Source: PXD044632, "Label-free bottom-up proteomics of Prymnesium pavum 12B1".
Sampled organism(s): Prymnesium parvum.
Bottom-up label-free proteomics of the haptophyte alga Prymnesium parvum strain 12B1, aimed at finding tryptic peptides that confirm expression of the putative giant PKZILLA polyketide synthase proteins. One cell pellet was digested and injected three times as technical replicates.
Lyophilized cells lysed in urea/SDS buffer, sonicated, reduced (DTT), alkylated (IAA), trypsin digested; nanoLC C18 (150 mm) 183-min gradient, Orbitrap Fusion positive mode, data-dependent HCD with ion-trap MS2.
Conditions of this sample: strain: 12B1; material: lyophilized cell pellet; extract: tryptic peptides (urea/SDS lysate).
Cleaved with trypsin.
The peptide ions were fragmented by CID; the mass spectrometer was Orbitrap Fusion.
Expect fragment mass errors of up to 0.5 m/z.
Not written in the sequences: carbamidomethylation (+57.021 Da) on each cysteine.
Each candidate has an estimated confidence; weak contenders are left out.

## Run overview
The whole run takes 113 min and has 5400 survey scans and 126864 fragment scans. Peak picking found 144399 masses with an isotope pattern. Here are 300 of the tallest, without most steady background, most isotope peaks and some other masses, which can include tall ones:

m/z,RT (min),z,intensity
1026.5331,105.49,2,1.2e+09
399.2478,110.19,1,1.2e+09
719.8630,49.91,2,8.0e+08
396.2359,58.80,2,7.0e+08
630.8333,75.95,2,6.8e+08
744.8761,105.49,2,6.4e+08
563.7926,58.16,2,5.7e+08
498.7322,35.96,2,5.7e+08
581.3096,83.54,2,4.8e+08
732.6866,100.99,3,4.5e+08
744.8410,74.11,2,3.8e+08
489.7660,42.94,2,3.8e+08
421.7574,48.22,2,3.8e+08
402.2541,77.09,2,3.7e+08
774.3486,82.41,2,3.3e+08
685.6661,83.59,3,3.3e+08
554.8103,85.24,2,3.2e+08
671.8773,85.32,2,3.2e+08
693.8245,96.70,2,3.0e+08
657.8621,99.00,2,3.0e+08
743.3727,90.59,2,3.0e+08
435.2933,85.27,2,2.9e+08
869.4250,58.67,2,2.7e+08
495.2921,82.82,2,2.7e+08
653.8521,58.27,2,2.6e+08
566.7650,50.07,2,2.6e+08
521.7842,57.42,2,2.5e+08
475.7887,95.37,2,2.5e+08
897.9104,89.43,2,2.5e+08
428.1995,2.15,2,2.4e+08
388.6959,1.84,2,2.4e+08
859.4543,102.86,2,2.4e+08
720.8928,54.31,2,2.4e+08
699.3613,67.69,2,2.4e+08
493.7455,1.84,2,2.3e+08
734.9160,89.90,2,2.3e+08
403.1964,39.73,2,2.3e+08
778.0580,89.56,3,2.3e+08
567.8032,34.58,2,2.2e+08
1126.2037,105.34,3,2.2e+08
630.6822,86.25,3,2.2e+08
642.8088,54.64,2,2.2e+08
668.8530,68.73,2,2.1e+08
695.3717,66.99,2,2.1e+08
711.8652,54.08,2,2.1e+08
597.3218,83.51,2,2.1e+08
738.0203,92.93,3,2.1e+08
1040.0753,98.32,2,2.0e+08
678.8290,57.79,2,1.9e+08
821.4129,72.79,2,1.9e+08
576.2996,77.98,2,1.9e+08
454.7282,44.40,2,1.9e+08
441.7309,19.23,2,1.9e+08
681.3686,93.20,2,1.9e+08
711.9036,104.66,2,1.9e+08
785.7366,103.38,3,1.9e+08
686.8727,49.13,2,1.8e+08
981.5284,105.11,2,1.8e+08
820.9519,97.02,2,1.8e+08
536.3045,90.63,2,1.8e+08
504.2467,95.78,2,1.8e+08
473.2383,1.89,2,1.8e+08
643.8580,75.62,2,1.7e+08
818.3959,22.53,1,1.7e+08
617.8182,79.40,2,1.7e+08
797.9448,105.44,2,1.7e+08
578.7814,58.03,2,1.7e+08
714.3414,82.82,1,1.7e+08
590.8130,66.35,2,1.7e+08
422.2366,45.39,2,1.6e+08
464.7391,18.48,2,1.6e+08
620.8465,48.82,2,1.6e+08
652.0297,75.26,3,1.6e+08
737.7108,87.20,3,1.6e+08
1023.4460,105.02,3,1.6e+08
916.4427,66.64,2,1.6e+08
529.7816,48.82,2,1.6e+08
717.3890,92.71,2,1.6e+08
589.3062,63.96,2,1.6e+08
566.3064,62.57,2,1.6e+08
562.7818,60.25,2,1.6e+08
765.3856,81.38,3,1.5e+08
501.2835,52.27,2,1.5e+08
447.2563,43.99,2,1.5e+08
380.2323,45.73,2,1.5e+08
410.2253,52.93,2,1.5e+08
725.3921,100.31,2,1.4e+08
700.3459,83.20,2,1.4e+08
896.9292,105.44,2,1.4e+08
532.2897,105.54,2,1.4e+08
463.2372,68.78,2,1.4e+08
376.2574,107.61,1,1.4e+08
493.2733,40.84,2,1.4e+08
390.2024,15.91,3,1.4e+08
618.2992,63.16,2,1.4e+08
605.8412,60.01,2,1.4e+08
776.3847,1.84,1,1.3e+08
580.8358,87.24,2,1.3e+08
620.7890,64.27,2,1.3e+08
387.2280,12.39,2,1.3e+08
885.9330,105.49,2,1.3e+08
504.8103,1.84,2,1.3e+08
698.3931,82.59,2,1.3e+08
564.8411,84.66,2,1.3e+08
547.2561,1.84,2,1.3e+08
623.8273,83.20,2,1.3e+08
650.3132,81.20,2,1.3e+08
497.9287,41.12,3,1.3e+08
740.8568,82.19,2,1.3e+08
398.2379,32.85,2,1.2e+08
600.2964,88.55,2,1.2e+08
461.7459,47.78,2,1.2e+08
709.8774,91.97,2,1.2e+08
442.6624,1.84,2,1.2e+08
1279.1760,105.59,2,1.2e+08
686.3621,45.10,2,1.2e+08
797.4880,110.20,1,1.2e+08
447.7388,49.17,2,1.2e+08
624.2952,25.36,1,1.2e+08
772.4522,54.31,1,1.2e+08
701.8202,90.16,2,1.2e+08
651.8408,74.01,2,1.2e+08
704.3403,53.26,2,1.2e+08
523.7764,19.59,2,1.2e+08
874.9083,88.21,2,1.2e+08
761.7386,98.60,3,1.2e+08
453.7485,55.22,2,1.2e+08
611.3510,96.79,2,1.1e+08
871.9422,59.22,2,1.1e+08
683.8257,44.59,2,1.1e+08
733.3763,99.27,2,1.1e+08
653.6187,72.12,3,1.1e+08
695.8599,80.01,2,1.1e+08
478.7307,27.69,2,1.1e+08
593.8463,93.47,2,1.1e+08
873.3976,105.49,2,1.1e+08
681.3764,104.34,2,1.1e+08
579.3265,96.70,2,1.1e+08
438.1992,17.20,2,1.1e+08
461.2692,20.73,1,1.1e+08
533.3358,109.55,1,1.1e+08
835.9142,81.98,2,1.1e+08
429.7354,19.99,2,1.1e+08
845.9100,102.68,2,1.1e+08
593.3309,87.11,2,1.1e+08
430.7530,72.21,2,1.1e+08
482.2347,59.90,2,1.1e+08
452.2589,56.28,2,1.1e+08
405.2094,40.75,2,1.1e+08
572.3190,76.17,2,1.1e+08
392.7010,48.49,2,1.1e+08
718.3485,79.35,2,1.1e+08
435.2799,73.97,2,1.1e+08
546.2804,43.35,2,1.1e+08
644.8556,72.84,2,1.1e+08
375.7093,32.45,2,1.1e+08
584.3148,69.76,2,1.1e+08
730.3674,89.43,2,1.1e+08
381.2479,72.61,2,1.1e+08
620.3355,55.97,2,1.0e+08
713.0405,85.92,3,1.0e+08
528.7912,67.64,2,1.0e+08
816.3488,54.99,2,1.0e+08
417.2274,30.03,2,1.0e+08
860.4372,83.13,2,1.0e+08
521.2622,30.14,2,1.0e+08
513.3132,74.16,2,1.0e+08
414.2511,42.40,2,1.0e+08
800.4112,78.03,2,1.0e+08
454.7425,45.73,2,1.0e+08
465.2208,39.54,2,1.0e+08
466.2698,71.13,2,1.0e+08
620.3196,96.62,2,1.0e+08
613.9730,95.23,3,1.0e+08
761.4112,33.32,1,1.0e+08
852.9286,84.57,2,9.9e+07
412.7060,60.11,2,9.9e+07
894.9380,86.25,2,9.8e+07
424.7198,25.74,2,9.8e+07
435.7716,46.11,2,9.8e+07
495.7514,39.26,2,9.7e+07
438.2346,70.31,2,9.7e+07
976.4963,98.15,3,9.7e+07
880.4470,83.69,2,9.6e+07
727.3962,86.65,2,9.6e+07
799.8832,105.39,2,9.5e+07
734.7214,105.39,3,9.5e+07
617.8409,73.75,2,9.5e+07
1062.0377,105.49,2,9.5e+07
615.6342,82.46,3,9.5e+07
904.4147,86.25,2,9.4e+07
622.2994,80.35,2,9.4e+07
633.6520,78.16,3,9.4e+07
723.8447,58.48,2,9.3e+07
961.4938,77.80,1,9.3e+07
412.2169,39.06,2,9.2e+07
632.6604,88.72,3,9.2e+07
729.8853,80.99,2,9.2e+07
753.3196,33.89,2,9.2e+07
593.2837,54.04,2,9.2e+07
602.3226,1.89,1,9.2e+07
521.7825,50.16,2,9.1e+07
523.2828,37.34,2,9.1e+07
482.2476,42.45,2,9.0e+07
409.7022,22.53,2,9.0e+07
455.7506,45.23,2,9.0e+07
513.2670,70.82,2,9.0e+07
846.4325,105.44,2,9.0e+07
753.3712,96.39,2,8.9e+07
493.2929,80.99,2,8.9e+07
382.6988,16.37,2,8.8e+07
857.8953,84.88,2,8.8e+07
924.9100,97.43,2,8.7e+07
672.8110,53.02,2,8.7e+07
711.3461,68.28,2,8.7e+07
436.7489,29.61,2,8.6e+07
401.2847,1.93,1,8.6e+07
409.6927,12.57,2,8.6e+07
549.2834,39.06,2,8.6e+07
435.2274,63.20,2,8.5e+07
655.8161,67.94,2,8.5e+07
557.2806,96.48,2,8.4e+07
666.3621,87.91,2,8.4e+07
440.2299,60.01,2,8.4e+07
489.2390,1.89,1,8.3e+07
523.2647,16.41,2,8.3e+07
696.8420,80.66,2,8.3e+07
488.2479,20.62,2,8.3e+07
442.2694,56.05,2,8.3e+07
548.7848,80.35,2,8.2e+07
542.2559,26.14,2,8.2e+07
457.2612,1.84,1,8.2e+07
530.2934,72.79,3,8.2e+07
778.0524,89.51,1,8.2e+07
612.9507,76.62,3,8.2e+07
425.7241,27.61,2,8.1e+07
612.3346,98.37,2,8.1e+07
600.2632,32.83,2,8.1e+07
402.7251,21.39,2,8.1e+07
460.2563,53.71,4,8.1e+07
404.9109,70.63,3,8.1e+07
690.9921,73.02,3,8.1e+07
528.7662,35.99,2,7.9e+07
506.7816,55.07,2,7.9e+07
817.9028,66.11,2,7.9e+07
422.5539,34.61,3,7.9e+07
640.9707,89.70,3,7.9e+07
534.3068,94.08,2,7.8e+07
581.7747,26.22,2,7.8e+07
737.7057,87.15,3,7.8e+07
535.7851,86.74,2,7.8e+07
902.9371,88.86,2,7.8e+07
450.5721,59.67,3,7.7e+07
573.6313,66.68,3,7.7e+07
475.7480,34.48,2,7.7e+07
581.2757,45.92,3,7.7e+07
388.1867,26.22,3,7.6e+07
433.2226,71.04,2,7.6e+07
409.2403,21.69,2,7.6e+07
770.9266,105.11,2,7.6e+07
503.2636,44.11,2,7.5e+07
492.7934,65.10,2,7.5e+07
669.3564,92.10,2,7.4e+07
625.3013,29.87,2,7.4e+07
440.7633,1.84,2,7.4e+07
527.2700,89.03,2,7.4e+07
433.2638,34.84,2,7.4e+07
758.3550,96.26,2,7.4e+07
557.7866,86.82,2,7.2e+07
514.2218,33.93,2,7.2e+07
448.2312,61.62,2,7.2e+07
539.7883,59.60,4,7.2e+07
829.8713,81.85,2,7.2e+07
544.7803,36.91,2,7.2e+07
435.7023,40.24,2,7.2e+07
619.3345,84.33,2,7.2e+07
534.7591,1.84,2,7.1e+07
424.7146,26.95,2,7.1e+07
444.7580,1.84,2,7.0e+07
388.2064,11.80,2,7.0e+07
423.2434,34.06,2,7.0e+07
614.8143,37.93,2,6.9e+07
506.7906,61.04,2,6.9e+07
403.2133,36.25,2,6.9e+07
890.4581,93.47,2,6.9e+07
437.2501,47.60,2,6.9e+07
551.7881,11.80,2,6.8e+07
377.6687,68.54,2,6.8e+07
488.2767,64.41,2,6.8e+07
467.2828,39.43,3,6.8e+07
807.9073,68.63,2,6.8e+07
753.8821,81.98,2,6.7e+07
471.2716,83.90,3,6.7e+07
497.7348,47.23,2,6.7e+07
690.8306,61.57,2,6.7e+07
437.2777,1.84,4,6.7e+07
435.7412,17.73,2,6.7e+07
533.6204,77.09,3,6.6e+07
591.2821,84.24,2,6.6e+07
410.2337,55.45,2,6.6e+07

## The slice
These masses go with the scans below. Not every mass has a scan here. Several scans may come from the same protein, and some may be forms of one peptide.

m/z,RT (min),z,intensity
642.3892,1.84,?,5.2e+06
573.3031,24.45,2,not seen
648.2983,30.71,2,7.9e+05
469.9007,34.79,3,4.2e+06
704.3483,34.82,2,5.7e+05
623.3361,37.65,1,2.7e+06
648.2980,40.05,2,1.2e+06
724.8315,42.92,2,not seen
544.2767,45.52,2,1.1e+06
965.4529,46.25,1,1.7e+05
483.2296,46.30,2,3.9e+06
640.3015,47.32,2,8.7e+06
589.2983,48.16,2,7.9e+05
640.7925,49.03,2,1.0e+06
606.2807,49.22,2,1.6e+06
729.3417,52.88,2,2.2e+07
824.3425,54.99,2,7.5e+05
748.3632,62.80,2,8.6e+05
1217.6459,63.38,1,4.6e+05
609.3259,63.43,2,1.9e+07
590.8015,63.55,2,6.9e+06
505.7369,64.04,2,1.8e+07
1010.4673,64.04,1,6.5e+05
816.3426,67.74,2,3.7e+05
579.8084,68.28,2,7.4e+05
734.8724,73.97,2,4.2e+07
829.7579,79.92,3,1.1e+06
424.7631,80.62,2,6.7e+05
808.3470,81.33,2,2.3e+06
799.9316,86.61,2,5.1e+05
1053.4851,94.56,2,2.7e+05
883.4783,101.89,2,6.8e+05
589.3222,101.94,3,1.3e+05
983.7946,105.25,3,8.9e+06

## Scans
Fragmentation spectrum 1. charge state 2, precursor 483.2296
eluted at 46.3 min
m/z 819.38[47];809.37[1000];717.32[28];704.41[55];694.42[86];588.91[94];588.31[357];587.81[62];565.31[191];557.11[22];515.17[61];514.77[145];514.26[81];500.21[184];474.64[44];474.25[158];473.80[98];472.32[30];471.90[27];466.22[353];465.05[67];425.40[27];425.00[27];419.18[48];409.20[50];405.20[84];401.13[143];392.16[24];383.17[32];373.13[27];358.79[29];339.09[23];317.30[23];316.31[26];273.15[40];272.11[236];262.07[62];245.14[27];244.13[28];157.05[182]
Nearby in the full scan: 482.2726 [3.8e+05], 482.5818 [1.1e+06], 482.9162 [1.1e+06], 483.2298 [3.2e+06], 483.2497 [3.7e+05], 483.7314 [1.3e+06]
Peaks accounted for:
262.07,y2 +DK
409.20,y3 +F
466.22,y4 +G
565.31,y5 +V
694.42,y6 +E
809.37,y7 +D
405.20,y7²⁺
157.05,b2 +GV
272.11,b3 +D
401.13,b4 +E
500.21,b5 +V
557.11,b6 +G
704.41,b7 +F
819.38,b8 +D
392.16,y3-NH3
383.17,b4-H2O
373.13,a4
472.32,a5
474.25,precursor-H2O²⁺
Match: GVDEVGFDK
ID confidence: confident, 99%
Next best: none
From: GDP-mannose 4,6-dehydratase (AB1Y20_007264, A0AB34IUS4)

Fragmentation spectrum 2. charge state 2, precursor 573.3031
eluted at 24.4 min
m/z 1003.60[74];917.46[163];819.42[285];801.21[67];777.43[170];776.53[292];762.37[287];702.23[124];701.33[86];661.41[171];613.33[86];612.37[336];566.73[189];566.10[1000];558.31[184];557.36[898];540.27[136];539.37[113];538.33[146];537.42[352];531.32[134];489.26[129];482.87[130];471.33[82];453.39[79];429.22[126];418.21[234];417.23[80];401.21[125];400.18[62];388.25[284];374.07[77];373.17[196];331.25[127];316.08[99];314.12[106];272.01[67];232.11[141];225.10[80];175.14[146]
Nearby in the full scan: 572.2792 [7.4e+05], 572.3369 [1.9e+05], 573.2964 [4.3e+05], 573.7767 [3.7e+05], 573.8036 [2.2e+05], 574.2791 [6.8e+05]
Peaks accounted for: no assignments
Match: unknown

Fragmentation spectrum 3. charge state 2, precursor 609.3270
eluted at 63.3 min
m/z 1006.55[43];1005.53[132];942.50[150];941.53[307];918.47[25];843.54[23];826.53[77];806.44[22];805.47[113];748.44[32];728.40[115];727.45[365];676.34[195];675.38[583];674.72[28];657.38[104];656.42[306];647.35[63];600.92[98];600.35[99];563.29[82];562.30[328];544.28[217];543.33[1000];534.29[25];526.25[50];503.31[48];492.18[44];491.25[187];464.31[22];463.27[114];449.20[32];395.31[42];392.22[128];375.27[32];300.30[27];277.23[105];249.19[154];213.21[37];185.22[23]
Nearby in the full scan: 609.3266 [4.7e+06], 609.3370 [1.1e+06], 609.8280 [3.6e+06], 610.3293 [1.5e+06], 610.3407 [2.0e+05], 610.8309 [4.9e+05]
Peaks accounted for:
375.27,y3 +NNK
543.33,y5 +PA
656.42,y6 +I
727.45,y7 +A
826.53,y8 +V
941.53,y9 +D
277.23,b2 +YI
392.22,b3 +D
491.25,b4 +V
562.30,b5 +A
675.38,b6 +I
843.54,b8 +PA
526.25,y5-NH3
249.19,a2
463.27,a4
534.29,a5
647.35,a6
600.35,precursor-H2O²⁺
492.18,b4 13C
563.29,b5 13C
676.34,b6 13C
728.40,y7 13C
942.50,y9 13C
Match: YIDVAIPANNK
ID confidence: confident, 99%
Next best: none
From: Small ribosomal subunit protein uS2 (AB1Y20_013968, A0AB34IFM7)

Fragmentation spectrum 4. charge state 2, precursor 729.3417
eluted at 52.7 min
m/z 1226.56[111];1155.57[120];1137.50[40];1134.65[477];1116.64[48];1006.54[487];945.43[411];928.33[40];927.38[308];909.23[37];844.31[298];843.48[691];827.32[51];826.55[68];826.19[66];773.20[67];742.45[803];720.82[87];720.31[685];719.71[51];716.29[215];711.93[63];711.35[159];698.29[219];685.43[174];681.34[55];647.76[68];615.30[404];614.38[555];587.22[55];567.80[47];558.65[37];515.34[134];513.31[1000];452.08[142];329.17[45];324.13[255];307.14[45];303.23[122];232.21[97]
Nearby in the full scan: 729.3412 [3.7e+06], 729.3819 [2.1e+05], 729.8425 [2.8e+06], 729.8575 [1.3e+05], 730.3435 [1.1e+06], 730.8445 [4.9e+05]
Peaks accounted for:
232.21,y2 +GR
303.23,y3 +A
513.31,y5 +PI
614.38,y6 +T
685.43,y7 +A
742.45,y8 +G
843.48,y9 +T
1006.54,y10 +Y
1134.65,y11 +Q
567.80,y11²⁺
647.76,y12²⁺ +C
324.13,b2 +YC
452.08,b3 +Q
716.29,b5 +YT
773.20,b6 +G
945.43,b8 +AT
1155.57,b10 +PI
1226.56,b11 +A
826.55,y9-NH3
1116.64,y11-H2O
307.14,b2-NH3
698.29,b5-H2O
927.38,b8-H2O
1137.50,b10-H2O
587.22,a4
720.31,precursor-H2O²⁺
Match: YCQYTGATPIAGR
ID confidence: confident, 99%
Next best: none
From: Small ribosomal subunit protein uS2 (AB1Y20_013968, A0AB34IFM7)

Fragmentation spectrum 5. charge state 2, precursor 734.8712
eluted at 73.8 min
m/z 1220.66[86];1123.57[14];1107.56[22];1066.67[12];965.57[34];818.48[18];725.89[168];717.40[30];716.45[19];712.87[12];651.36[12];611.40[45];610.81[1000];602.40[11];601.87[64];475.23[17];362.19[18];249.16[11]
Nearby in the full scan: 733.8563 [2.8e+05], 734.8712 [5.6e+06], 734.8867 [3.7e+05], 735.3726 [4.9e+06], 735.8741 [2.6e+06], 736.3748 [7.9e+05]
Peaks accounted for:
362.19,y3 +TNK
475.23,y4 +I
717.40,y6 +NQ
818.48,y7 +T
965.57,y8 +F
1220.66,y11 +PGT
610.81,y11²⁺
249.16,b2 +FT
651.36,b6
1107.56,b10
601.87,y11-H2O²⁺
725.89,precursor-H2O²⁺
Match: FTPGTFTNQITNK
ID confidence: confident, 99%
Next best: none
From: Small ribosomal subunit protein uS2 (AB1Y20_013968, A0AB34IFM7)

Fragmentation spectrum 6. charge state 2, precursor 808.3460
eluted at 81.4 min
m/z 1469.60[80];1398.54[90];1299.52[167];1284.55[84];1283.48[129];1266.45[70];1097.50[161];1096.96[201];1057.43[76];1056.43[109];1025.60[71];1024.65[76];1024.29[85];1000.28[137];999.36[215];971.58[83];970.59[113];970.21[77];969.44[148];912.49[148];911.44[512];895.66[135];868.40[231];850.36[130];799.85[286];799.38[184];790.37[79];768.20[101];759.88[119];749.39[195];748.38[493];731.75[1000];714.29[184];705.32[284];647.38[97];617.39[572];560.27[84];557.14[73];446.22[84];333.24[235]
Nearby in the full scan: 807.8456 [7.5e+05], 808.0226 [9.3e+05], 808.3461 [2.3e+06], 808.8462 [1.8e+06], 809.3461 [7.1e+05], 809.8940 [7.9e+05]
Peaks accounted for:
333.24,y3 +DAK
446.22,y4 +I
560.27,y5 +N
617.39,y6 +G
748.38,y7 +M
911.44,y8 +Y
1024.65,y9 +L
1299.52,y11 +DC
714.29,y12²⁺ +Q
705.32,b6
868.40,b7 +Y
999.36,b8 +M
1056.43,b9 +G
1283.48,b11 +NI
1398.54,b12 +D
1469.60,b13 +A
850.36,b7-H2O
1266.45,b11-NH3
799.38,precursor-H2O²⁺
749.39,y7 13C
912.49,y8 13C
1000.28,b8 13C
1057.43,b9 13C
1284.55,b11 13C
Match: GMQDCLYMGNIDAK
ID confidence: confident, 99%
Next best: none
From: GDP-mannose 4,6-dehydratase (AB1Y20_007264, A0AB34IUS4)

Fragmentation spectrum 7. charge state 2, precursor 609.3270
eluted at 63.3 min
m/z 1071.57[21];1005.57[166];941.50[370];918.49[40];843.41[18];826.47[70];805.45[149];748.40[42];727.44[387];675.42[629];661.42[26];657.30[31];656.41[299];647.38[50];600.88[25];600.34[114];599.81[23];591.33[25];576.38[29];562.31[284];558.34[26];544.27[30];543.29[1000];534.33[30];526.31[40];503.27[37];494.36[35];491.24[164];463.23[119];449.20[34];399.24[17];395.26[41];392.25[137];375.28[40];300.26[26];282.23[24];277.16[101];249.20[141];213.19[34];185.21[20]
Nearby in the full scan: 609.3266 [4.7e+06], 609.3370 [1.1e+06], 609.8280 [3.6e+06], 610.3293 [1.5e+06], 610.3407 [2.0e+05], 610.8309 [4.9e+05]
Same precursor as scan 3 and at about the same time. The peaks in common include that scan's b6, b8, y3, y5, y6, y7, y8 and y9.
Peaks accounted for:
375.28,y3 +NNK
543.29,y5 +PA
656.41,y6 +I
727.44,y7 +A
826.47,y8 +V
941.50,y9 +D
277.16,b2 +YI
392.25,b3 +D
491.24,b4 +V
562.31,b5 +A
675.42,b6 +I
843.41,b8 +PA
1071.57,b10 +NN
526.31,y5-NH3
249.20,a2
463.23,a4
534.33,a5
647.38,a6
600.34,precursor-H2O²⁺
Match: YIDVAIPANNK
ID confidence: confident, 99%
Next best: none
From: Small ribosomal subunit protein uS2 (AB1Y20_013968, A0AB34IFM7)

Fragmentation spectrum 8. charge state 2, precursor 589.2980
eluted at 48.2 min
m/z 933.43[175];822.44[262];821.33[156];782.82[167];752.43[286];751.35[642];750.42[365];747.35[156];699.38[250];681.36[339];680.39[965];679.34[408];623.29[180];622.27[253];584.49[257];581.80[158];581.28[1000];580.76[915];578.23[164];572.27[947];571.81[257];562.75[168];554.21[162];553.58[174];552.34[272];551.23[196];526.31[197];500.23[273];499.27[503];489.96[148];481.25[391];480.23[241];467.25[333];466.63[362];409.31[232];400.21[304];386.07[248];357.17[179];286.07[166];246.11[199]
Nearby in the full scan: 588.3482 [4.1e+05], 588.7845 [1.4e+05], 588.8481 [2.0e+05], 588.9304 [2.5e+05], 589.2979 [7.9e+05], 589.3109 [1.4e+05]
Peaks accounted for:
246.11,y2 +AR
409.31,y3 +Y
480.23,y4 +A
551.23,y5 +A
622.27,y6 +A
679.34,y7 +G
750.42,y8 +A
821.33,y9 +A
286.07,b3 +LGD
357.17,b4 +A
499.27,b6 +AA
481.25,b6-H2O
751.35,b10-H2O
400.21,a5
580.76,precursor-H2O²⁺
581.28,precursor-NH3²⁺
752.43,b10-H2O 13C
Match: LGDAAAGAAAYAR
ID confidence: confident, 99%
Next best: none
From: Uncharacterized protein (AB1Y20_004117, A0AB34J6Y7)

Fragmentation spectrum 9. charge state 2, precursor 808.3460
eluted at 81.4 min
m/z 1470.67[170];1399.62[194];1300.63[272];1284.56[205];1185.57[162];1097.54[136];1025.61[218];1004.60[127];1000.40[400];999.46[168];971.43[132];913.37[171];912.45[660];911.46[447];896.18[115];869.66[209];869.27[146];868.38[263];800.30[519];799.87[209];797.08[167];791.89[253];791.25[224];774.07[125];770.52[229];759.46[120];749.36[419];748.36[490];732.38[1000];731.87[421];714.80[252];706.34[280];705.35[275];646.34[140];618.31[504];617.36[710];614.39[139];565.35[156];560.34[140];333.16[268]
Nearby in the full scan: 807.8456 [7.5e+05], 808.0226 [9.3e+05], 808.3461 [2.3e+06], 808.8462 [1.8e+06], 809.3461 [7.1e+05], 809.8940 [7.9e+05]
The same precursor as scan 6 and at about the same time. Shared peaks include scan 6's b6, b7, b8, y3, y5, y6, y7 and y8.
Peaks accounted for:
333.16,y3 +DAK
560.34,y5 +NI
617.36,y6 +G
748.36,y7 +M
911.46,y8 +Y
714.80,y12²⁺
705.35,b6
868.38,b7 +Y
999.46,b8 +M
971.43,a8
800.30,precursor-NH3²⁺
869.27,b7 13C
Match: GMQDCLYMGNIDAK
ID confidence: probable, 90%
Next best: none
From: GDP-mannose 4,6-dehydratase (AB1Y20_007264, A0AB34IUS4)

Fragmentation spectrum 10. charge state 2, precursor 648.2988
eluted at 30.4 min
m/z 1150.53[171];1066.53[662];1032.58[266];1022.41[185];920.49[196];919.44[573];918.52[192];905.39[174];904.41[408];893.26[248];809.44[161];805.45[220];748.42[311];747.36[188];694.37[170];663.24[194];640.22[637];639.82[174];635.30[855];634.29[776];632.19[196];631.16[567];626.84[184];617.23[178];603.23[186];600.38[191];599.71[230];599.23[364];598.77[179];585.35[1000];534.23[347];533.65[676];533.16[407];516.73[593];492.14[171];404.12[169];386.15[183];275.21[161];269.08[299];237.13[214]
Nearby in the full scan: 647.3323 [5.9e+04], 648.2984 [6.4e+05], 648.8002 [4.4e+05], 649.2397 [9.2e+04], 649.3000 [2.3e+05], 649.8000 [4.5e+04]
Peaks accounted for:
275.21,y2 +QK
404.12,y3 +E
533.16,y4 +E
634.29,y5 +T
747.36,y6 +I
918.52,y8 +NG
599.23,y10²⁺ +MM(+15.99)
492.14,b4
386.15,y3-H2O
617.23,y5-NH3
640.22,precursor-NH3²⁺
Match: VMM(+15.99)NGITEEQK
ID confidence: possible, 50%
Next best: VM(+15.99)MNGITEEQK (possible, 50%)
Same sequence; the site is what is uncertain.
From: Small ribosomal subunit protein uS2 (AB1Y20_013968, A0AB34IFM7)

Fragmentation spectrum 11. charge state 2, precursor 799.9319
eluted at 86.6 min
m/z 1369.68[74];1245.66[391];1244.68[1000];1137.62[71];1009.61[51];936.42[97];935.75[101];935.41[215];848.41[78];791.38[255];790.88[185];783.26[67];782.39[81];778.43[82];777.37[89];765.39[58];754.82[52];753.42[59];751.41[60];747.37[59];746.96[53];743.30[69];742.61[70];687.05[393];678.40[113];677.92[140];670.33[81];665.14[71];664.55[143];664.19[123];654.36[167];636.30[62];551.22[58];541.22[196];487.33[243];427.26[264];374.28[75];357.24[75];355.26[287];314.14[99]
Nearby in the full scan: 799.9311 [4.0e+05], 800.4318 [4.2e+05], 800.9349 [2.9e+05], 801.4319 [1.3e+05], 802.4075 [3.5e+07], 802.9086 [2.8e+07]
Peaks accounted for:
664.19,y6
777.37,y7 +I
848.41,y8 +A
935.41,y9 +S
1244.68,y12 +PVI
687.05,y13²⁺ +Q
743.30,y14²⁺ +L
355.26,b3 +ILQ
551.22,b5 +PV
664.55,b6 +I
751.41,b7 +S
935.75,b9 +AI
677.92,y13-H2O²⁺
636.30,a6
790.88,precursor-H2O²⁺
1245.66,y12 13C
Match: ILQPVISAIDEGDTK
ID confidence: confident, 99%
Next best: none
From: Histidine kinase (AB1Y20_004526, A0AB34IZC8)

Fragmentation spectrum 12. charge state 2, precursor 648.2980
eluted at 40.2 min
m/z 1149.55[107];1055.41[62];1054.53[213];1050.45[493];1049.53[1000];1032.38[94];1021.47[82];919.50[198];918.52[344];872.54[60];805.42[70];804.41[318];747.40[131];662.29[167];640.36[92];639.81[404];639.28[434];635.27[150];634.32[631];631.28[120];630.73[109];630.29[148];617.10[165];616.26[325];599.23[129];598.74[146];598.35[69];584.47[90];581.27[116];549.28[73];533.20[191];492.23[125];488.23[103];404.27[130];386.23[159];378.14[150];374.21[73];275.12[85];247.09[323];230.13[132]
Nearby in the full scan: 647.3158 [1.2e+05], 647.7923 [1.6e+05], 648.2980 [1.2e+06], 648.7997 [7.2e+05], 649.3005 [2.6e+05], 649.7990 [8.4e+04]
Peaks accounted for:
275.12,y2 +QK
404.27,y3 +E
533.20,y4 +E
634.32,y5 +T
747.40,y6 +I
374.21,y6²⁺
804.41,y7 +G
918.52,y8 +N
1049.53,y9 +M
598.74,y10²⁺ +M(+15.99)
247.09,b2 +VM(+15.99)
378.14,b3 +M
492.23,b4 +N
549.28,b5 +G
662.29,b6 +I
1021.47,b9 +TEE
1149.55,b10 +Q
386.23,y3-H2O
230.13,b2-NH3
639.28,precursor-H2O²⁺
635.27,y5 13C
805.42,y7 13C
919.50,y8 13C
1050.45,y9 13C
Match: VM(+15.99)MNGITEEQK
ID confidence: confident, 99%
Next best: none
From: Small ribosomal subunit protein uS2 (AB1Y20_013968, A0AB34IFM7)

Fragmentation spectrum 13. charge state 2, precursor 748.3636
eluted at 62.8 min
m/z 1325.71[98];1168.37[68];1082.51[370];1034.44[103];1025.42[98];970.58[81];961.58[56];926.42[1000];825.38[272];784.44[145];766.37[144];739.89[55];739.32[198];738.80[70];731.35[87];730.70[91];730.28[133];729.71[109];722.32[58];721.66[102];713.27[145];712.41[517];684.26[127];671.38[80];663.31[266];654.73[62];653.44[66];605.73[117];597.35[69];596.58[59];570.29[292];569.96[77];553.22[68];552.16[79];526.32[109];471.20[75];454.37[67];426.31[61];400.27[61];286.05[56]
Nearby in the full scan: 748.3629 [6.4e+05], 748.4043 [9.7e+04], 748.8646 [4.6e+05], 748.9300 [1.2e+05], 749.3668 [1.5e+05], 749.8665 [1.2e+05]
Peaks accounted for:
526.32,y4
597.35,y5 +A
712.41,y6 +D
825.38,y7 +I
926.42,y8 +T
1025.42,y9 +V
1082.51,y10 +G
605.73,y11²⁺ +Q
1325.71,y12 +D
663.31,y12²⁺
286.05,b3 +AVD
471.20,b5 +QG
570.29,b6 +V
671.38,b7 +T
784.44,b8 +I
970.58,b10 +DA
454.37,b5-NH3
552.16,b6-H2O
653.44,b7-H2O
766.37,b8-H2O
1168.37,b12-H2O
739.32,precursor-H2O²⁺
713.27,y6 13C
Match: AVDQGVTIDASEYK
ID confidence: confident, 99%
Next best: none
From: Histidine kinase (AB1Y20_004526, A0AB34IZC8)

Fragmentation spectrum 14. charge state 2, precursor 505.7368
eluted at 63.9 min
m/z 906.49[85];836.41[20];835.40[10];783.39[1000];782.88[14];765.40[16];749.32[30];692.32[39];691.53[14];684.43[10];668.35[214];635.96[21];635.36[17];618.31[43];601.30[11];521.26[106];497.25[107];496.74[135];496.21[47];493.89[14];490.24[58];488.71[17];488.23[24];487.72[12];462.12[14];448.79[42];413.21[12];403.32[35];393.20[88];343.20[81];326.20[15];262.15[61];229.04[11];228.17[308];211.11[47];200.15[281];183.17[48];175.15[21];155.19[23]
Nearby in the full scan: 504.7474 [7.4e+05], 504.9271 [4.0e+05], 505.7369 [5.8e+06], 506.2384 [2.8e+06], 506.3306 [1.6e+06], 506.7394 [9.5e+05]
Peaks accounted for:
175.15,y1 +R
262.15,y2 +S
393.20,y3 +M
521.26,y4 +Q
668.35,y5 +F
783.39,y6 +D
448.79,y7²⁺ +L
228.17,b2 +NL
343.20,b3 +D
490.24,b4 +F
618.31,b5 +Q
749.32,b6 +M
836.41,b7 +S
765.40,y6-H2O
211.11,b2-NH3
326.20,b3-NH3
601.30,b5-NH3
200.15,a2
496.74,precursor-H2O²⁺
Match: NLDFQMSR
ID confidence: confident, 99%
Next best: none
From: Small ribosomal subunit protein uS2 (AB1Y20_013968, A0AB34IFM7)

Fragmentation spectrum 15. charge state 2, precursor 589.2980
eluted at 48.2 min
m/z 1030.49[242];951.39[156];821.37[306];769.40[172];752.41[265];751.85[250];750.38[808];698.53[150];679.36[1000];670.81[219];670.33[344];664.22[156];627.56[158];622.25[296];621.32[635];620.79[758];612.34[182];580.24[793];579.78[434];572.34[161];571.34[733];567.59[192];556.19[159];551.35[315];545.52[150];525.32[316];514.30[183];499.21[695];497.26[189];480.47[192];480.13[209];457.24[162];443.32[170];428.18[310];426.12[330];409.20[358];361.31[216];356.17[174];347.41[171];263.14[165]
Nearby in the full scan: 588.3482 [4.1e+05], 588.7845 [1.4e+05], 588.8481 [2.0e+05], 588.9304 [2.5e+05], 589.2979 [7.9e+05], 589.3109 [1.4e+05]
Same precursor as scan 8 and at about the same time. Recurring here: scan 8's b6, y3, y4, y5, y7, y8 and y9.
Peaks accounted for:
409.20,y3 +YAR
480.13,y4 +A
551.35,y5 +A
679.36,y7 +GA
750.38,y8 +A
821.37,y9 +A
428.18,b5
499.21,b6 +A
556.19,b7 +G
769.40,b10 +AAA
580.24,precursor-H2O²⁺
Match: LGDAAAGAAAYAR
ID confidence: confident, 99%
Next best: none
From: Uncharacterized protein (AB1Y20_004117, A0AB34J6Y7)

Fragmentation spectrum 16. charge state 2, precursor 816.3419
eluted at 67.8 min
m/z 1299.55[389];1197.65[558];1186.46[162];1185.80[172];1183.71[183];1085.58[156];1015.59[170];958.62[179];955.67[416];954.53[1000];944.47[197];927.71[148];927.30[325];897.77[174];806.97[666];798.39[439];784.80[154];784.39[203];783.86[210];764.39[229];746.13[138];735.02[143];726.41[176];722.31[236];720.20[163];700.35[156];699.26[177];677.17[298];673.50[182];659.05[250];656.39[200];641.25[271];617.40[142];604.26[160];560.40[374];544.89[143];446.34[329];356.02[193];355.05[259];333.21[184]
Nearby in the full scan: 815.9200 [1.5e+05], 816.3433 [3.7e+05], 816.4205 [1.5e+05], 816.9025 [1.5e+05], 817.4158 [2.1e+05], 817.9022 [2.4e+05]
Compared with scan 6, the neutral mass is about 15.99 Da heavier. Recurring here: scan 6's y3, y4, y5 and y6. Moved by the same mass, divided by the ion's charge: scan 6's b11 to 1299.55, y7 to 764.39, y8 to 927.30, y12²⁺ to 722.31.
Peaks accounted for:
333.21,y3 +DAK
446.34,y4 +I
560.40,y5 +N
617.40,y6 +G
764.39,y7 +M(+15.99)
927.30,y8 +Y
722.31,y12²⁺
1186.46,b10
1299.55,b11 +I
806.97,precursor-H2O²⁺
Match: GMQDCLYM(+15.99)GNIDAK
ID confidence: confident, 99%
Next best: none
From: GDP-mannose 4,6-dehydratase (AB1Y20_007264, A0AB34IUS4)

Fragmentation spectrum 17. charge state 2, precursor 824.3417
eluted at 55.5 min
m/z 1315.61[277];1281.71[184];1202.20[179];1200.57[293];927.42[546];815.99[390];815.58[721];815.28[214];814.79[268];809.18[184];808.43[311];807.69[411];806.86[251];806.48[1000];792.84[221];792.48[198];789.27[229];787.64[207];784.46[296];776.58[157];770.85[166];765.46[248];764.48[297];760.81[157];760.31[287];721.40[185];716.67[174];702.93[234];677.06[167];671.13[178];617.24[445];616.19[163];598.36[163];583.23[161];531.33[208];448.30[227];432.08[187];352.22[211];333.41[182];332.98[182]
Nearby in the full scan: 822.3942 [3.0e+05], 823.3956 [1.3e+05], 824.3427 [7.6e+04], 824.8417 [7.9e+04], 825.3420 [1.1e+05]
Against scan 16, the neutral mass is about 16.00 Da heavier. The peaks in common include that scan's y6, y7 and y8.
Peaks accounted for:
617.24,y6
764.48,y7 +M(+15.99)
927.42,y8 +Y
1200.57,y10 +CL
448.30,b4
721.40,b6 +CL
332.98,b3 or y3
1315.61,y11 or b11
815.58,precursor-H2O²⁺
Match: GM(+15.99)QDCLYM(+15.99)GNIDAK
ID confidence: confident, 99%
Next best: none
From: GDP-mannose 4,6-dehydratase (AB1Y20_007264, A0AB34IUS4)

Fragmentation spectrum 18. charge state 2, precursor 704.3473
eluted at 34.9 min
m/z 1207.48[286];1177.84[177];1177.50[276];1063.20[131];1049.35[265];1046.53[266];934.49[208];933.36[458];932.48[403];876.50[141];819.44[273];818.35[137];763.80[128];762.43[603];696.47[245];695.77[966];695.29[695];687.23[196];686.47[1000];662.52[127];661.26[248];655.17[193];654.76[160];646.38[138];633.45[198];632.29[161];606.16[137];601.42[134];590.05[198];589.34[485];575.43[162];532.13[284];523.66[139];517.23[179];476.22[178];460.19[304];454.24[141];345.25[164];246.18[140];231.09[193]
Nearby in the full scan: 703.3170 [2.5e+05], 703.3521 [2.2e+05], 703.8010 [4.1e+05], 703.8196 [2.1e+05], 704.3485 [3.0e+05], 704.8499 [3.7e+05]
Peaks accounted for:
532.13,y4
661.26,y5 +E
762.43,y6 +T
932.48,y8 +GI
1046.53,y9 +N
523.66,y9²⁺
1177.50,y10 +M
589.34,y10²⁺
655.17,y11²⁺ +M
231.09,b2 +VM
476.22,b4 +MN
646.38,b6 +GI
876.50,b8 +TE
695.29,precursor-H2O²⁺
Match: VMMNGITEEQKK
ID confidence: confident, 99%
Next best: none
From: Small ribosomal subunit protein uS2 (AB1Y20_013968, A0AB34IFM7)

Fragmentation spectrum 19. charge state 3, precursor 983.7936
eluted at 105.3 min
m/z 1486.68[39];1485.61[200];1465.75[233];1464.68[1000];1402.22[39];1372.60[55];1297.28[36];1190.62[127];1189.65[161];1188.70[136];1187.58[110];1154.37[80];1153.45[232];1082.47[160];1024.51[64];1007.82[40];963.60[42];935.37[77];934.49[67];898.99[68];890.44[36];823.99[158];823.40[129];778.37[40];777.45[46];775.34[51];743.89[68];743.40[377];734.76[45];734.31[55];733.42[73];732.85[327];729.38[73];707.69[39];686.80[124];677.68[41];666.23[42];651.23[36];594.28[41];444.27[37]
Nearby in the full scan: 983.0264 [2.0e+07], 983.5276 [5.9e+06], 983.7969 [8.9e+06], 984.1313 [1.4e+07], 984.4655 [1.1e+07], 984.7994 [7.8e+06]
Peaks accounted for:
444.27,y4
775.34,y7 +DTD
1082.47,y9 +FC
1153.45,y10 +A
1464.68,y13 +PTI
732.85,y13²⁺
963.60,y17²⁺
666.23,b6
1024.51,b10
1187.58,b11 +Y
594.28,b11²⁺
1372.60,b13 +AN
686.80,b13²⁺
1485.61,b14 +I
743.40,b14²⁺
898.99,b17²⁺ +PTI
934.49,b18²⁺ +A
1297.28,b24²⁺
1402.22,b26²⁺ +PL
1154.37,y10 13C
1465.75,y13 13C
1486.68,b14 13C
Match: TDHQAISEAAYANIPTIAFCDTDSPLK
ID confidence: probable, 90%
Next best: none
From: Small ribosomal subunit protein uS2 (AB1Y20_013968, A0AB34IFM7)

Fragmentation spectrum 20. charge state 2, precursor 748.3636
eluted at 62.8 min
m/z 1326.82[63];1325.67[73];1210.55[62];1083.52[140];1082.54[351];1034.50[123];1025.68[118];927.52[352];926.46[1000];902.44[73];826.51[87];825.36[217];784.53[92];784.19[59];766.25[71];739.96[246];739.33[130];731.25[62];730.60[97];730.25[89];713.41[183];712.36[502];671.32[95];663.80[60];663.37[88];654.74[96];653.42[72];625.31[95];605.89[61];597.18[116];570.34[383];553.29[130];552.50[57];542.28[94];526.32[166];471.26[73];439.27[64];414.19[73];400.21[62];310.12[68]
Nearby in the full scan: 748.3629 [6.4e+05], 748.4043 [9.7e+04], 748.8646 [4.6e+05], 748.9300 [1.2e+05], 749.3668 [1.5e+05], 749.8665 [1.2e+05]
The same precursor as scan 13 and at about the same time. The peaks in common include scan 13's y6, y7, y8, y9, y10, y11²⁺, y12 and y12²⁺.
Peaks accounted for:
310.12,y2 +YK
439.27,y3 +E
526.32,y4 +S
597.18,y5 +A
712.36,y6 +D
825.36,y7 +I
926.46,y8 +T
1025.68,y9 +V
1082.54,y10 +G
1210.55,y11 +Q
605.89,y11²⁺
1325.67,y12 +D
663.37,y12²⁺
414.19,b4
471.26,b5 +G
570.34,b6 +V
671.32,b7 +T
784.53,b8 +I
553.29,b6-NH3
653.42,b7-H2O
542.28,a6
739.33,precursor-H2O²⁺
713.41,y6 13C
826.51,y7 13C
927.52,y8 13C
1083.52,y10 13C
1326.82,y12 13C
Match: AVDQGVTIDASEYK
ID confidence: confident, 99%
Next best: none
From: Histidine kinase (AB1Y20_004526, A0AB34IZC8)

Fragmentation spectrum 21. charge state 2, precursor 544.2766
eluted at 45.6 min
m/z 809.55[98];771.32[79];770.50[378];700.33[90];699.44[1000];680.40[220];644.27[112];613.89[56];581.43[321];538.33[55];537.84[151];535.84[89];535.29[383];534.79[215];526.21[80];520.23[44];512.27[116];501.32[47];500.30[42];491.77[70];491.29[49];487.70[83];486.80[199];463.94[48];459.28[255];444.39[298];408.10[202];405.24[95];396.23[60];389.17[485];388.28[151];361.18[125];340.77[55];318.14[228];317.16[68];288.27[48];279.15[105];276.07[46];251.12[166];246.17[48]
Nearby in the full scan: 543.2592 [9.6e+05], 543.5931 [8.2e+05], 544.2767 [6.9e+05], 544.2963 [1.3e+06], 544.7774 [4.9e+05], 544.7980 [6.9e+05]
Peaks accounted for:
288.27,y2 +IR
444.39,y4 +GV
581.43,y5 +H
680.40,y6 +V
340.77,y6²⁺
809.55,y7 +E
405.24,y7²⁺
486.80,y8²⁺ +Y
279.15,b2 +DY
408.10,b3 +E
644.27,b5 +VH
396.23,y7-H2O²⁺
251.12,a2
535.29,precursor-H2O²⁺
Match: DYEVHGVIR
ID confidence: probable, 95%
Next best: none
From: GDP-mannose 4,6-dehydratase (AB1Y20_007264, A0AB34IUS4)

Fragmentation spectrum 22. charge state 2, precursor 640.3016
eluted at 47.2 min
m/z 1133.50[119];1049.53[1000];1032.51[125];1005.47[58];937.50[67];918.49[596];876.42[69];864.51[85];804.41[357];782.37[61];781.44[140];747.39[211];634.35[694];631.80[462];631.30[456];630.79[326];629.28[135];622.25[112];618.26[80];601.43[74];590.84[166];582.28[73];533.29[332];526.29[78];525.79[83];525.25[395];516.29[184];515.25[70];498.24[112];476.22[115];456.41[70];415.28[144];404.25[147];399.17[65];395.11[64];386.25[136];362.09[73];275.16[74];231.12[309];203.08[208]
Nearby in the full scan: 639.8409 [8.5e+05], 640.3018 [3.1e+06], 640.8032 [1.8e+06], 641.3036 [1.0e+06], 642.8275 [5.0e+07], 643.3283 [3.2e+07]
Against scan 12, this peptide measures about 15.99 Da lighter. Recurring here: scan 12's y2, y3, y5, y7, y8 and y9. Shifted by that mass: that scan's b2 to 231.12, b3 to 362.09, b4 to 476.22, b9 to 1005.47, b10 to 1133.50.
Peaks accounted for:
275.16,y2 +QK
404.25,y3 +E
634.35,y5 +TE
804.41,y7 +GI
918.49,y8 +N
1049.53,y9 +M
525.25,y9²⁺
590.84,y10²⁺ +M
231.12,b2 +VM
362.09,b3 +M
476.22,b4 +N
876.42,b8
1005.47,b9 +E
1133.50,b10 +Q
386.25,y3-H2O
1032.51,y9-NH3
629.28,b6-NH3
203.08,a2
618.26,a6
533.29,y4 or b5
747.39,y6 or b7
631.30,precursor-H2O²⁺
Match: VMMNGITEEQK
ID confidence: confident, 99%
Next best: none
From: Small ribosomal subunit protein uS2 (AB1Y20_013968, A0AB34IFM7)

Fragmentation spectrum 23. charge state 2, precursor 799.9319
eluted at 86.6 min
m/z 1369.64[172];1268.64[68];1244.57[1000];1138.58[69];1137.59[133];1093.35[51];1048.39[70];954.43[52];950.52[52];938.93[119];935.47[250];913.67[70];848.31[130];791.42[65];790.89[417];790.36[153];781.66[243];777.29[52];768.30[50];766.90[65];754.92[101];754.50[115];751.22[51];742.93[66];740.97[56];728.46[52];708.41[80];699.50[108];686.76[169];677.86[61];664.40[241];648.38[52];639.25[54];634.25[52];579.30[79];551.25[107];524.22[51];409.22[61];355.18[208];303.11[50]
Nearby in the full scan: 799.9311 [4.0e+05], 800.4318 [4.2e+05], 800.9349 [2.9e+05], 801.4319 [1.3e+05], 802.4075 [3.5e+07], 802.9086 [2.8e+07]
The same precursor as scan 11 and at about the same time. The peaks in common include scan 11's b3, b5, b6, y7, y8, y12 and y13²⁺.
Peaks accounted for:
777.29,y7
848.31,y8 +A
1048.39,y10 +IS
1244.57,y12 +PV
686.76,y13²⁺ +Q
355.18,b3 +ILQ
551.25,b5 +PV
664.40,b6 +I
677.86,y13-H2O²⁺
935.47,y9 or b9
790.89,precursor-H2O²⁺
Match: ILQPVISAIDEGDTK
ID confidence: confident, 99%
Next best: none
From: Histidine kinase (AB1Y20_004526, A0AB34IZC8)

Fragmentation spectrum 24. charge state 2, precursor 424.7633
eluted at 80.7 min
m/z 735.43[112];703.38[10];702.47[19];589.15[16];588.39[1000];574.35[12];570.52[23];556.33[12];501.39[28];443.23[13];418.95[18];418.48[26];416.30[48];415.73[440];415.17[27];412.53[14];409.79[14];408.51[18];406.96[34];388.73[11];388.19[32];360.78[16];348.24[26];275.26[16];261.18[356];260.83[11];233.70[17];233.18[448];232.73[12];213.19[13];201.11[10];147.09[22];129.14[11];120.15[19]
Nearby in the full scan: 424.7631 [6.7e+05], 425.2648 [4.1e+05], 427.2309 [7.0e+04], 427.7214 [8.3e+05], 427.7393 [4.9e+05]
Peaks accounted for:
147.09,y1 +K
388.19,y3 +LQ
501.39,y4 +L
588.39,y5 +S
735.43,y6 +F
261.18,b2 +LF
348.24,b3 +S
702.47,b6 +LLQ
570.52,y5-H2O
233.18,a2
415.73,precursor-H2O²⁺
703.38,b6 13C
Match: LFSLLQK
ID confidence: probable, 95%
Next best: none
From: Histidine kinase (AB1Y20_004526, A0AB34IZC8)

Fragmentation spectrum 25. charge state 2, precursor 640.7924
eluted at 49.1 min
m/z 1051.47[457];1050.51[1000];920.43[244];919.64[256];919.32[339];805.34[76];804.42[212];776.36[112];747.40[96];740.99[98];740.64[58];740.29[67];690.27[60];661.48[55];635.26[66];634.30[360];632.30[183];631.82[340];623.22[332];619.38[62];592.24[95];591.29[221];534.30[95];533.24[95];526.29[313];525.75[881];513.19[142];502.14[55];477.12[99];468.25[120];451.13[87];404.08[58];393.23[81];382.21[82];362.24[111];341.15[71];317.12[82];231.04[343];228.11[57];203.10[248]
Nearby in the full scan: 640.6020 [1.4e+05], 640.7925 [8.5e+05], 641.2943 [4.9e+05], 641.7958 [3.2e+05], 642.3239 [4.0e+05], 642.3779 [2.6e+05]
Relative to scan 22, the neutral mass is about 0.98 Da heavier. The peaks in common include scan 22's b2, b3, y3, y5, y7 and y10²⁺.
Peaks accounted for:
404.08,y3 +EQK
533.24,y4 +E
634.30,y5 +T
747.40,y6 +I
804.42,y7 +G
919.32,y8 +N(+0.98)
1050.51,y9 +M
525.75,y9²⁺
591.29,y10²⁺ +M
231.04,b2 +VM
362.24,b3 +M
477.12,b4 +N(+0.98)
534.30,b5 +G
203.10,a2
619.38,a6
631.82,precursor-H2O²⁺
635.26,y5 13C
805.34,y7 13C
1051.47,y9 13C
Match: VMMN(+0.98)GITEEQK
ID confidence: confident, 99%
Next best: none
From: Small ribosomal subunit protein uS2 (AB1Y20_013968, A0AB34IFM7)

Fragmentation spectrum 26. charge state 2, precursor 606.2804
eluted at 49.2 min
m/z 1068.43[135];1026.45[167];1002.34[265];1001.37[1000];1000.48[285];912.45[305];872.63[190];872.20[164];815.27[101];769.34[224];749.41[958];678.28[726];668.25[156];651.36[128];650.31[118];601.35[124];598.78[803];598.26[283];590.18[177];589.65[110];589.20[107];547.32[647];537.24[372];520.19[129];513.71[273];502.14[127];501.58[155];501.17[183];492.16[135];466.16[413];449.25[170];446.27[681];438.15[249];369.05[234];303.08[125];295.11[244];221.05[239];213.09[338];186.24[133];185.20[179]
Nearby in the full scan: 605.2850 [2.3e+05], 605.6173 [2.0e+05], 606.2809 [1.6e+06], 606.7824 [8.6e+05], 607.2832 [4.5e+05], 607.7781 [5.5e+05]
Peaks accounted for: no assignments
Match: unknown

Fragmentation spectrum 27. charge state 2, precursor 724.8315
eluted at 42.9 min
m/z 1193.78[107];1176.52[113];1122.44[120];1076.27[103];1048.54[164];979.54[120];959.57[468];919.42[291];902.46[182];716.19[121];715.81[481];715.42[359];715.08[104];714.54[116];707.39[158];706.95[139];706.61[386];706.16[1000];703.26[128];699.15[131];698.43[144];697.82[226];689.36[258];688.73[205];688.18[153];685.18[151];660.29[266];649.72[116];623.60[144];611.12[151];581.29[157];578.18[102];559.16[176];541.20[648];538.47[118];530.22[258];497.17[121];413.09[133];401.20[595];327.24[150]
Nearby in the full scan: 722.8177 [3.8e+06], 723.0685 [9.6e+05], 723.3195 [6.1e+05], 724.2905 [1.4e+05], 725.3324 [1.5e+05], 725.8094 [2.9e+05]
Peaks accounted for:
401.20,y3 +PER
530.22,y4 +E
959.57,y8
1122.44,y9 +Y
1193.78,y10 +A
327.24,b4
706.16,b7 +YSE
919.42,b9 +NV
1048.54,b10 +E
1176.52,y10-NH3
559.16,b6-H2O
688.18,b7-H2O
902.46,b9-NH3
715.81,precursor-H2O²⁺
Match: SPAAYSENVEPER
ID confidence: confident, 99%
Next best: none
From: Fas-binding factor 1 C-terminal domain-containing protein (AB1Y20_011946, A0AB34IPT0)

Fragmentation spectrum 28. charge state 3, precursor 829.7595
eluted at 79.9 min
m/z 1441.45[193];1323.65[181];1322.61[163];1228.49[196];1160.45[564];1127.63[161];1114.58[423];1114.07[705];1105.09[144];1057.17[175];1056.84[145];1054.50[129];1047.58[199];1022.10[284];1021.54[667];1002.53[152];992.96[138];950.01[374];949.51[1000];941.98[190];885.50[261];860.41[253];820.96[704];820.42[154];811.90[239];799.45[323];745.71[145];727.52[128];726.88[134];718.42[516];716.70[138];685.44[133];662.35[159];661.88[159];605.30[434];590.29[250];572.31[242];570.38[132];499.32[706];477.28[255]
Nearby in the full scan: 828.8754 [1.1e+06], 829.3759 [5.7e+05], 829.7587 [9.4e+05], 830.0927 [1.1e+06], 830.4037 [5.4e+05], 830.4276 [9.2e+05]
Peaks accounted for:
477.28,y5
605.30,y6 +Q
718.42,y7 +L
1047.58,y10 +SEL
949.51,y18²⁺
992.96,y19²⁺ +S
662.35,y19³⁺
1021.54,y20²⁺ +G
1057.17,y21²⁺ +A
1114.07,y23²⁺ +GG
590.29,b7
685.44,b14²⁺
885.50,b18²⁺
941.98,b19²⁺ +L
1105.09,y23-H2O²⁺
572.31,b7-H2O
Match: IFGGAGSPEAKPQEASELLQTGATK
ID confidence: probable, 90%
Next best: none
From: RCK N-terminal domain-containing protein (AB1Y20_015722, A0AB34K293)

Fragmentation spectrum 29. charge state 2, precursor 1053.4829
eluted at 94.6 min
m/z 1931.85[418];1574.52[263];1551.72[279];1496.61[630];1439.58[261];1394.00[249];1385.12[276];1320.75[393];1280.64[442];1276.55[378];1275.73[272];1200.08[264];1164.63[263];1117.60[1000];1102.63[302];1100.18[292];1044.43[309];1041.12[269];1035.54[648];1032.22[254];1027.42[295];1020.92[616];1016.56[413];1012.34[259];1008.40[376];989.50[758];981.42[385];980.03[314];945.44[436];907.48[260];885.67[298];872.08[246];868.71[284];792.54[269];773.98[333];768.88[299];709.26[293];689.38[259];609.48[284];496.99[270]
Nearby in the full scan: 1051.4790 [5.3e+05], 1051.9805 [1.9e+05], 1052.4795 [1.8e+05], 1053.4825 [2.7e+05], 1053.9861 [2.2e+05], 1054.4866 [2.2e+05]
Peaks accounted for:
945.44,y9
1016.56,y10 +A
1117.60,y11 +T
1280.64,y12 +Y
1496.61,y14 +SE
989.50,b8
1276.55,b11 +TAD
1931.85,b18
1044.43,precursor-H2O²⁺
Match: VSFEM(+15.99)SEYTADTDGIGVLR
ID confidence: probable, 90%
Next best: none
From: GDP-mannose 4,6-dehydratase (AB1Y20_007264, A0AB34IUS4)

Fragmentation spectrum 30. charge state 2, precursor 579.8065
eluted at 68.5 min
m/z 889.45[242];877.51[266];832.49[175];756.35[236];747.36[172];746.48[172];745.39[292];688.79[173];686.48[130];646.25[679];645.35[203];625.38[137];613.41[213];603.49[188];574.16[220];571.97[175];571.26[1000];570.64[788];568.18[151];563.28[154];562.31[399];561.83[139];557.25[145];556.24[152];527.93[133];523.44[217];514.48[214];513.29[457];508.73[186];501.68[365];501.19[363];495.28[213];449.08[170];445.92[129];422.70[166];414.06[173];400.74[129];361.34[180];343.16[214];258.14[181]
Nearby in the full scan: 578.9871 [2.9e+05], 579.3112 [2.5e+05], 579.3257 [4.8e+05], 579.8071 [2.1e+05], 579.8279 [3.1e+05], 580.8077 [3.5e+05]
Peaks accounted for:
361.34,y3 +ADR
646.25,y6 +GDL
745.39,y7 +V
508.73,y10²⁺ +LSA
343.16,b4
414.06,b5 +A
513.29,b6 +V
495.28,b6-H2O
570.64,precursor-H2O²⁺
746.48,y7 13C
Match: AALSAVGDLADR
ID confidence: confident, 98%
Next best: none
From: Uncharacterized protein (AB1Y20_004117, A0AB34J6Y7)

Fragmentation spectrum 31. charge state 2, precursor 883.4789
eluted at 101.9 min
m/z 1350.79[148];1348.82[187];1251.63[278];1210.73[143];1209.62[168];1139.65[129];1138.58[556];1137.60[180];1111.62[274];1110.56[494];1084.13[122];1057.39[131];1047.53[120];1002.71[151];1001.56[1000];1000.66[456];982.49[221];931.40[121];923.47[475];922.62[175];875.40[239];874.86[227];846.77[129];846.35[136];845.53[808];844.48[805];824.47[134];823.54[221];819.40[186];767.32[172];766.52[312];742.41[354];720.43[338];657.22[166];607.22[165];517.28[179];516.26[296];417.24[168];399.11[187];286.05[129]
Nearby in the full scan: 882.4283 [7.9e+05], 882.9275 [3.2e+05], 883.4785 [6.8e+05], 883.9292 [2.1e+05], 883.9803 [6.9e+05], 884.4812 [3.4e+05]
Peaks accounted for:
844.48,y7
1000.66,y9 +GV
1137.60,y10 +H
417.24,b4
516.26,b5 +V
766.52,b7 +LH
823.54,b8 +G
922.62,b9 +V
286.05,b3-H2O
1001.56,b10-H2O
874.86,precursor-H2O²⁺
824.47,b8 13C
1002.71,b10-H2O 13C
Match: (+42.01)-SSSLVLHGVPLSQPFR
ID confidence: probable, 90%
Next best: none
From: Glutathione transferase (AB1Y20_018344, A0AB34JRE9)

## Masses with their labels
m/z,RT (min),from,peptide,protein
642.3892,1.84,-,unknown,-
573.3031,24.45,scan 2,unknown,-
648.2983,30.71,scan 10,VMM(+15.99)NGITEEQK (site uncertain),Small ribosomal subunit protein uS2 (A0AB34IFM7)
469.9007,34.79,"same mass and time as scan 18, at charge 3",VMMNGITEEQKK,Small ribosomal subunit protein uS2 (A0AB34IFM7)
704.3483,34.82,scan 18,VMMNGITEEQKK,Small ribosomal subunit protein uS2 (A0AB34IFM7)
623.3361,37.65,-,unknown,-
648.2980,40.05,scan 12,VM(+15.99)MNGITEEQK,Small ribosomal subunit protein uS2 (A0AB34IFM7)
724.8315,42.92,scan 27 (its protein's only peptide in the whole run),SPAAYSENVEPER,Fas-binding factor 1 C-terminal domain-containing protein (A0AB34IPT0) (rests on one peptide)
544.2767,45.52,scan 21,DYEVHGVIR,"GDP-mannose 4,6-dehydratase (A0AB34IUS4)"
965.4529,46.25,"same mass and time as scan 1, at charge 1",GVDEVGFDK,"GDP-mannose 4,6-dehydratase (A0AB34IUS4)"
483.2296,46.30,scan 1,GVDEVGFDK,"GDP-mannose 4,6-dehydratase (A0AB34IUS4)"
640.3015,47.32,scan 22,VMMNGITEEQK,Small ribosomal subunit protein uS2 (A0AB34IFM7)
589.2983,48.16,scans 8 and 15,LGDAAAGAAAYAR,Uncharacterized protein (A0AB34J6Y7)
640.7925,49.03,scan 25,VMMN(+0.98)GITEEQK,Small ribosomal subunit protein uS2 (A0AB34IFM7)
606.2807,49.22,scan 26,unknown,-
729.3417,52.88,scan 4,YCQYTGATPIAGR,Small ribosomal subunit protein uS2 (A0AB34IFM7)
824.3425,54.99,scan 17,GM(+15.99)QDCLYM(+15.99)GNIDAK,"GDP-mannose 4,6-dehydratase (A0AB34IUS4)"
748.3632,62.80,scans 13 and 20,AVDQGVTIDASEYK,Histidine kinase (A0AB34IZC8)
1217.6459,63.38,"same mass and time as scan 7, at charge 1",YIDVAIPANNK,Small ribosomal subunit protein uS2 (A0AB34IFM7)
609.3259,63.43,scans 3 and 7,YIDVAIPANNK,Small ribosomal subunit protein uS2 (A0AB34IFM7)
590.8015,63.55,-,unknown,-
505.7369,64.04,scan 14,NLDFQMSR,Small ribosomal subunit protein uS2 (A0AB34IFM7)
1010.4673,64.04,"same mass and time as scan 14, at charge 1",NLDFQMSR,Small ribosomal subunit protein uS2 (A0AB34IFM7)
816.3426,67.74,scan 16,GMQDCLYM(+15.99)GNIDAK,"GDP-mannose 4,6-dehydratase (A0AB34IUS4)"
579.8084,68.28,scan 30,AALSAVGDLADR,Uncharacterized protein (A0AB34J6Y7)
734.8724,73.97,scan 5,FTPGTFTNQITNK,Small ribosomal subunit protein uS2 (A0AB34IFM7)
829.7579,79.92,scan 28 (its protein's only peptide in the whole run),IFGGAGSPEAKPQEASELLQTGATK,RCK N-terminal domain-containing protein (A0AB34K293) (rests on one peptide)
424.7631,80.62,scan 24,LFSLLQK,Histidine kinase (A0AB34IZC8)
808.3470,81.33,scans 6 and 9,GMQDCLYMGNIDAK,"GDP-mannose 4,6-dehydratase (A0AB34IUS4)"
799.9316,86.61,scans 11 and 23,ILQPVISAIDEGDTK,Histidine kinase (A0AB34IZC8)
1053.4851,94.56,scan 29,VSFEM(+15.99)SEYTADTDGIGVLR,"GDP-mannose 4,6-dehydratase (A0AB34IUS4)"
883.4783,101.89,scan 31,(+42.01)-SSSLVLHGVPLSQPFR,Glutathione transferase (A0AB34JRE9)
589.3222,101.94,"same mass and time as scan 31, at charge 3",(+42.01)-SSSLVLHGVPLSQPFR,Glutathione transferase (A0AB34JRE9)
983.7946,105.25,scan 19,TDHQAISEAAYANIPTIAFCDTDSPLK,Small ribosomal subunit protein uS2 (A0AB34IFM7)

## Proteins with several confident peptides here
- Scans 1, 6, 9, 16, 17, 21 and 29: 4 peptides of GDP-mannose 4,6-dehydratase (AB1Y20_007264, A0AB34IUS4). These scans cover residues 43-51, 111-129, 228-241 and 299-307 of its 371 residues.
- Scans 3, 4, 5, 7, 10, 12, 14, 18, 19, 22 and 25: 7 peptides of Small ribosomal subunit protein uS2 (AB1Y20_013968, A0AB34IFM7). These scans cover residues 2-13, 30-37, 91-116 and 130-167 of its 288 residues.
- Scans 8, 15 and 30: 2 peptides of Uncharacterized protein (AB1Y20_004117, A0AB34J6Y7). These scans cover residues 74-86 and 365-376 of its 521 residues.
- Scans 11, 13, 20, 23 and 24: 3 peptides of Histidine kinase (AB1Y20_004526, A0AB34IZC8). These scans cover residues 545-551, 688-702 and 737-750 of its 779 residues.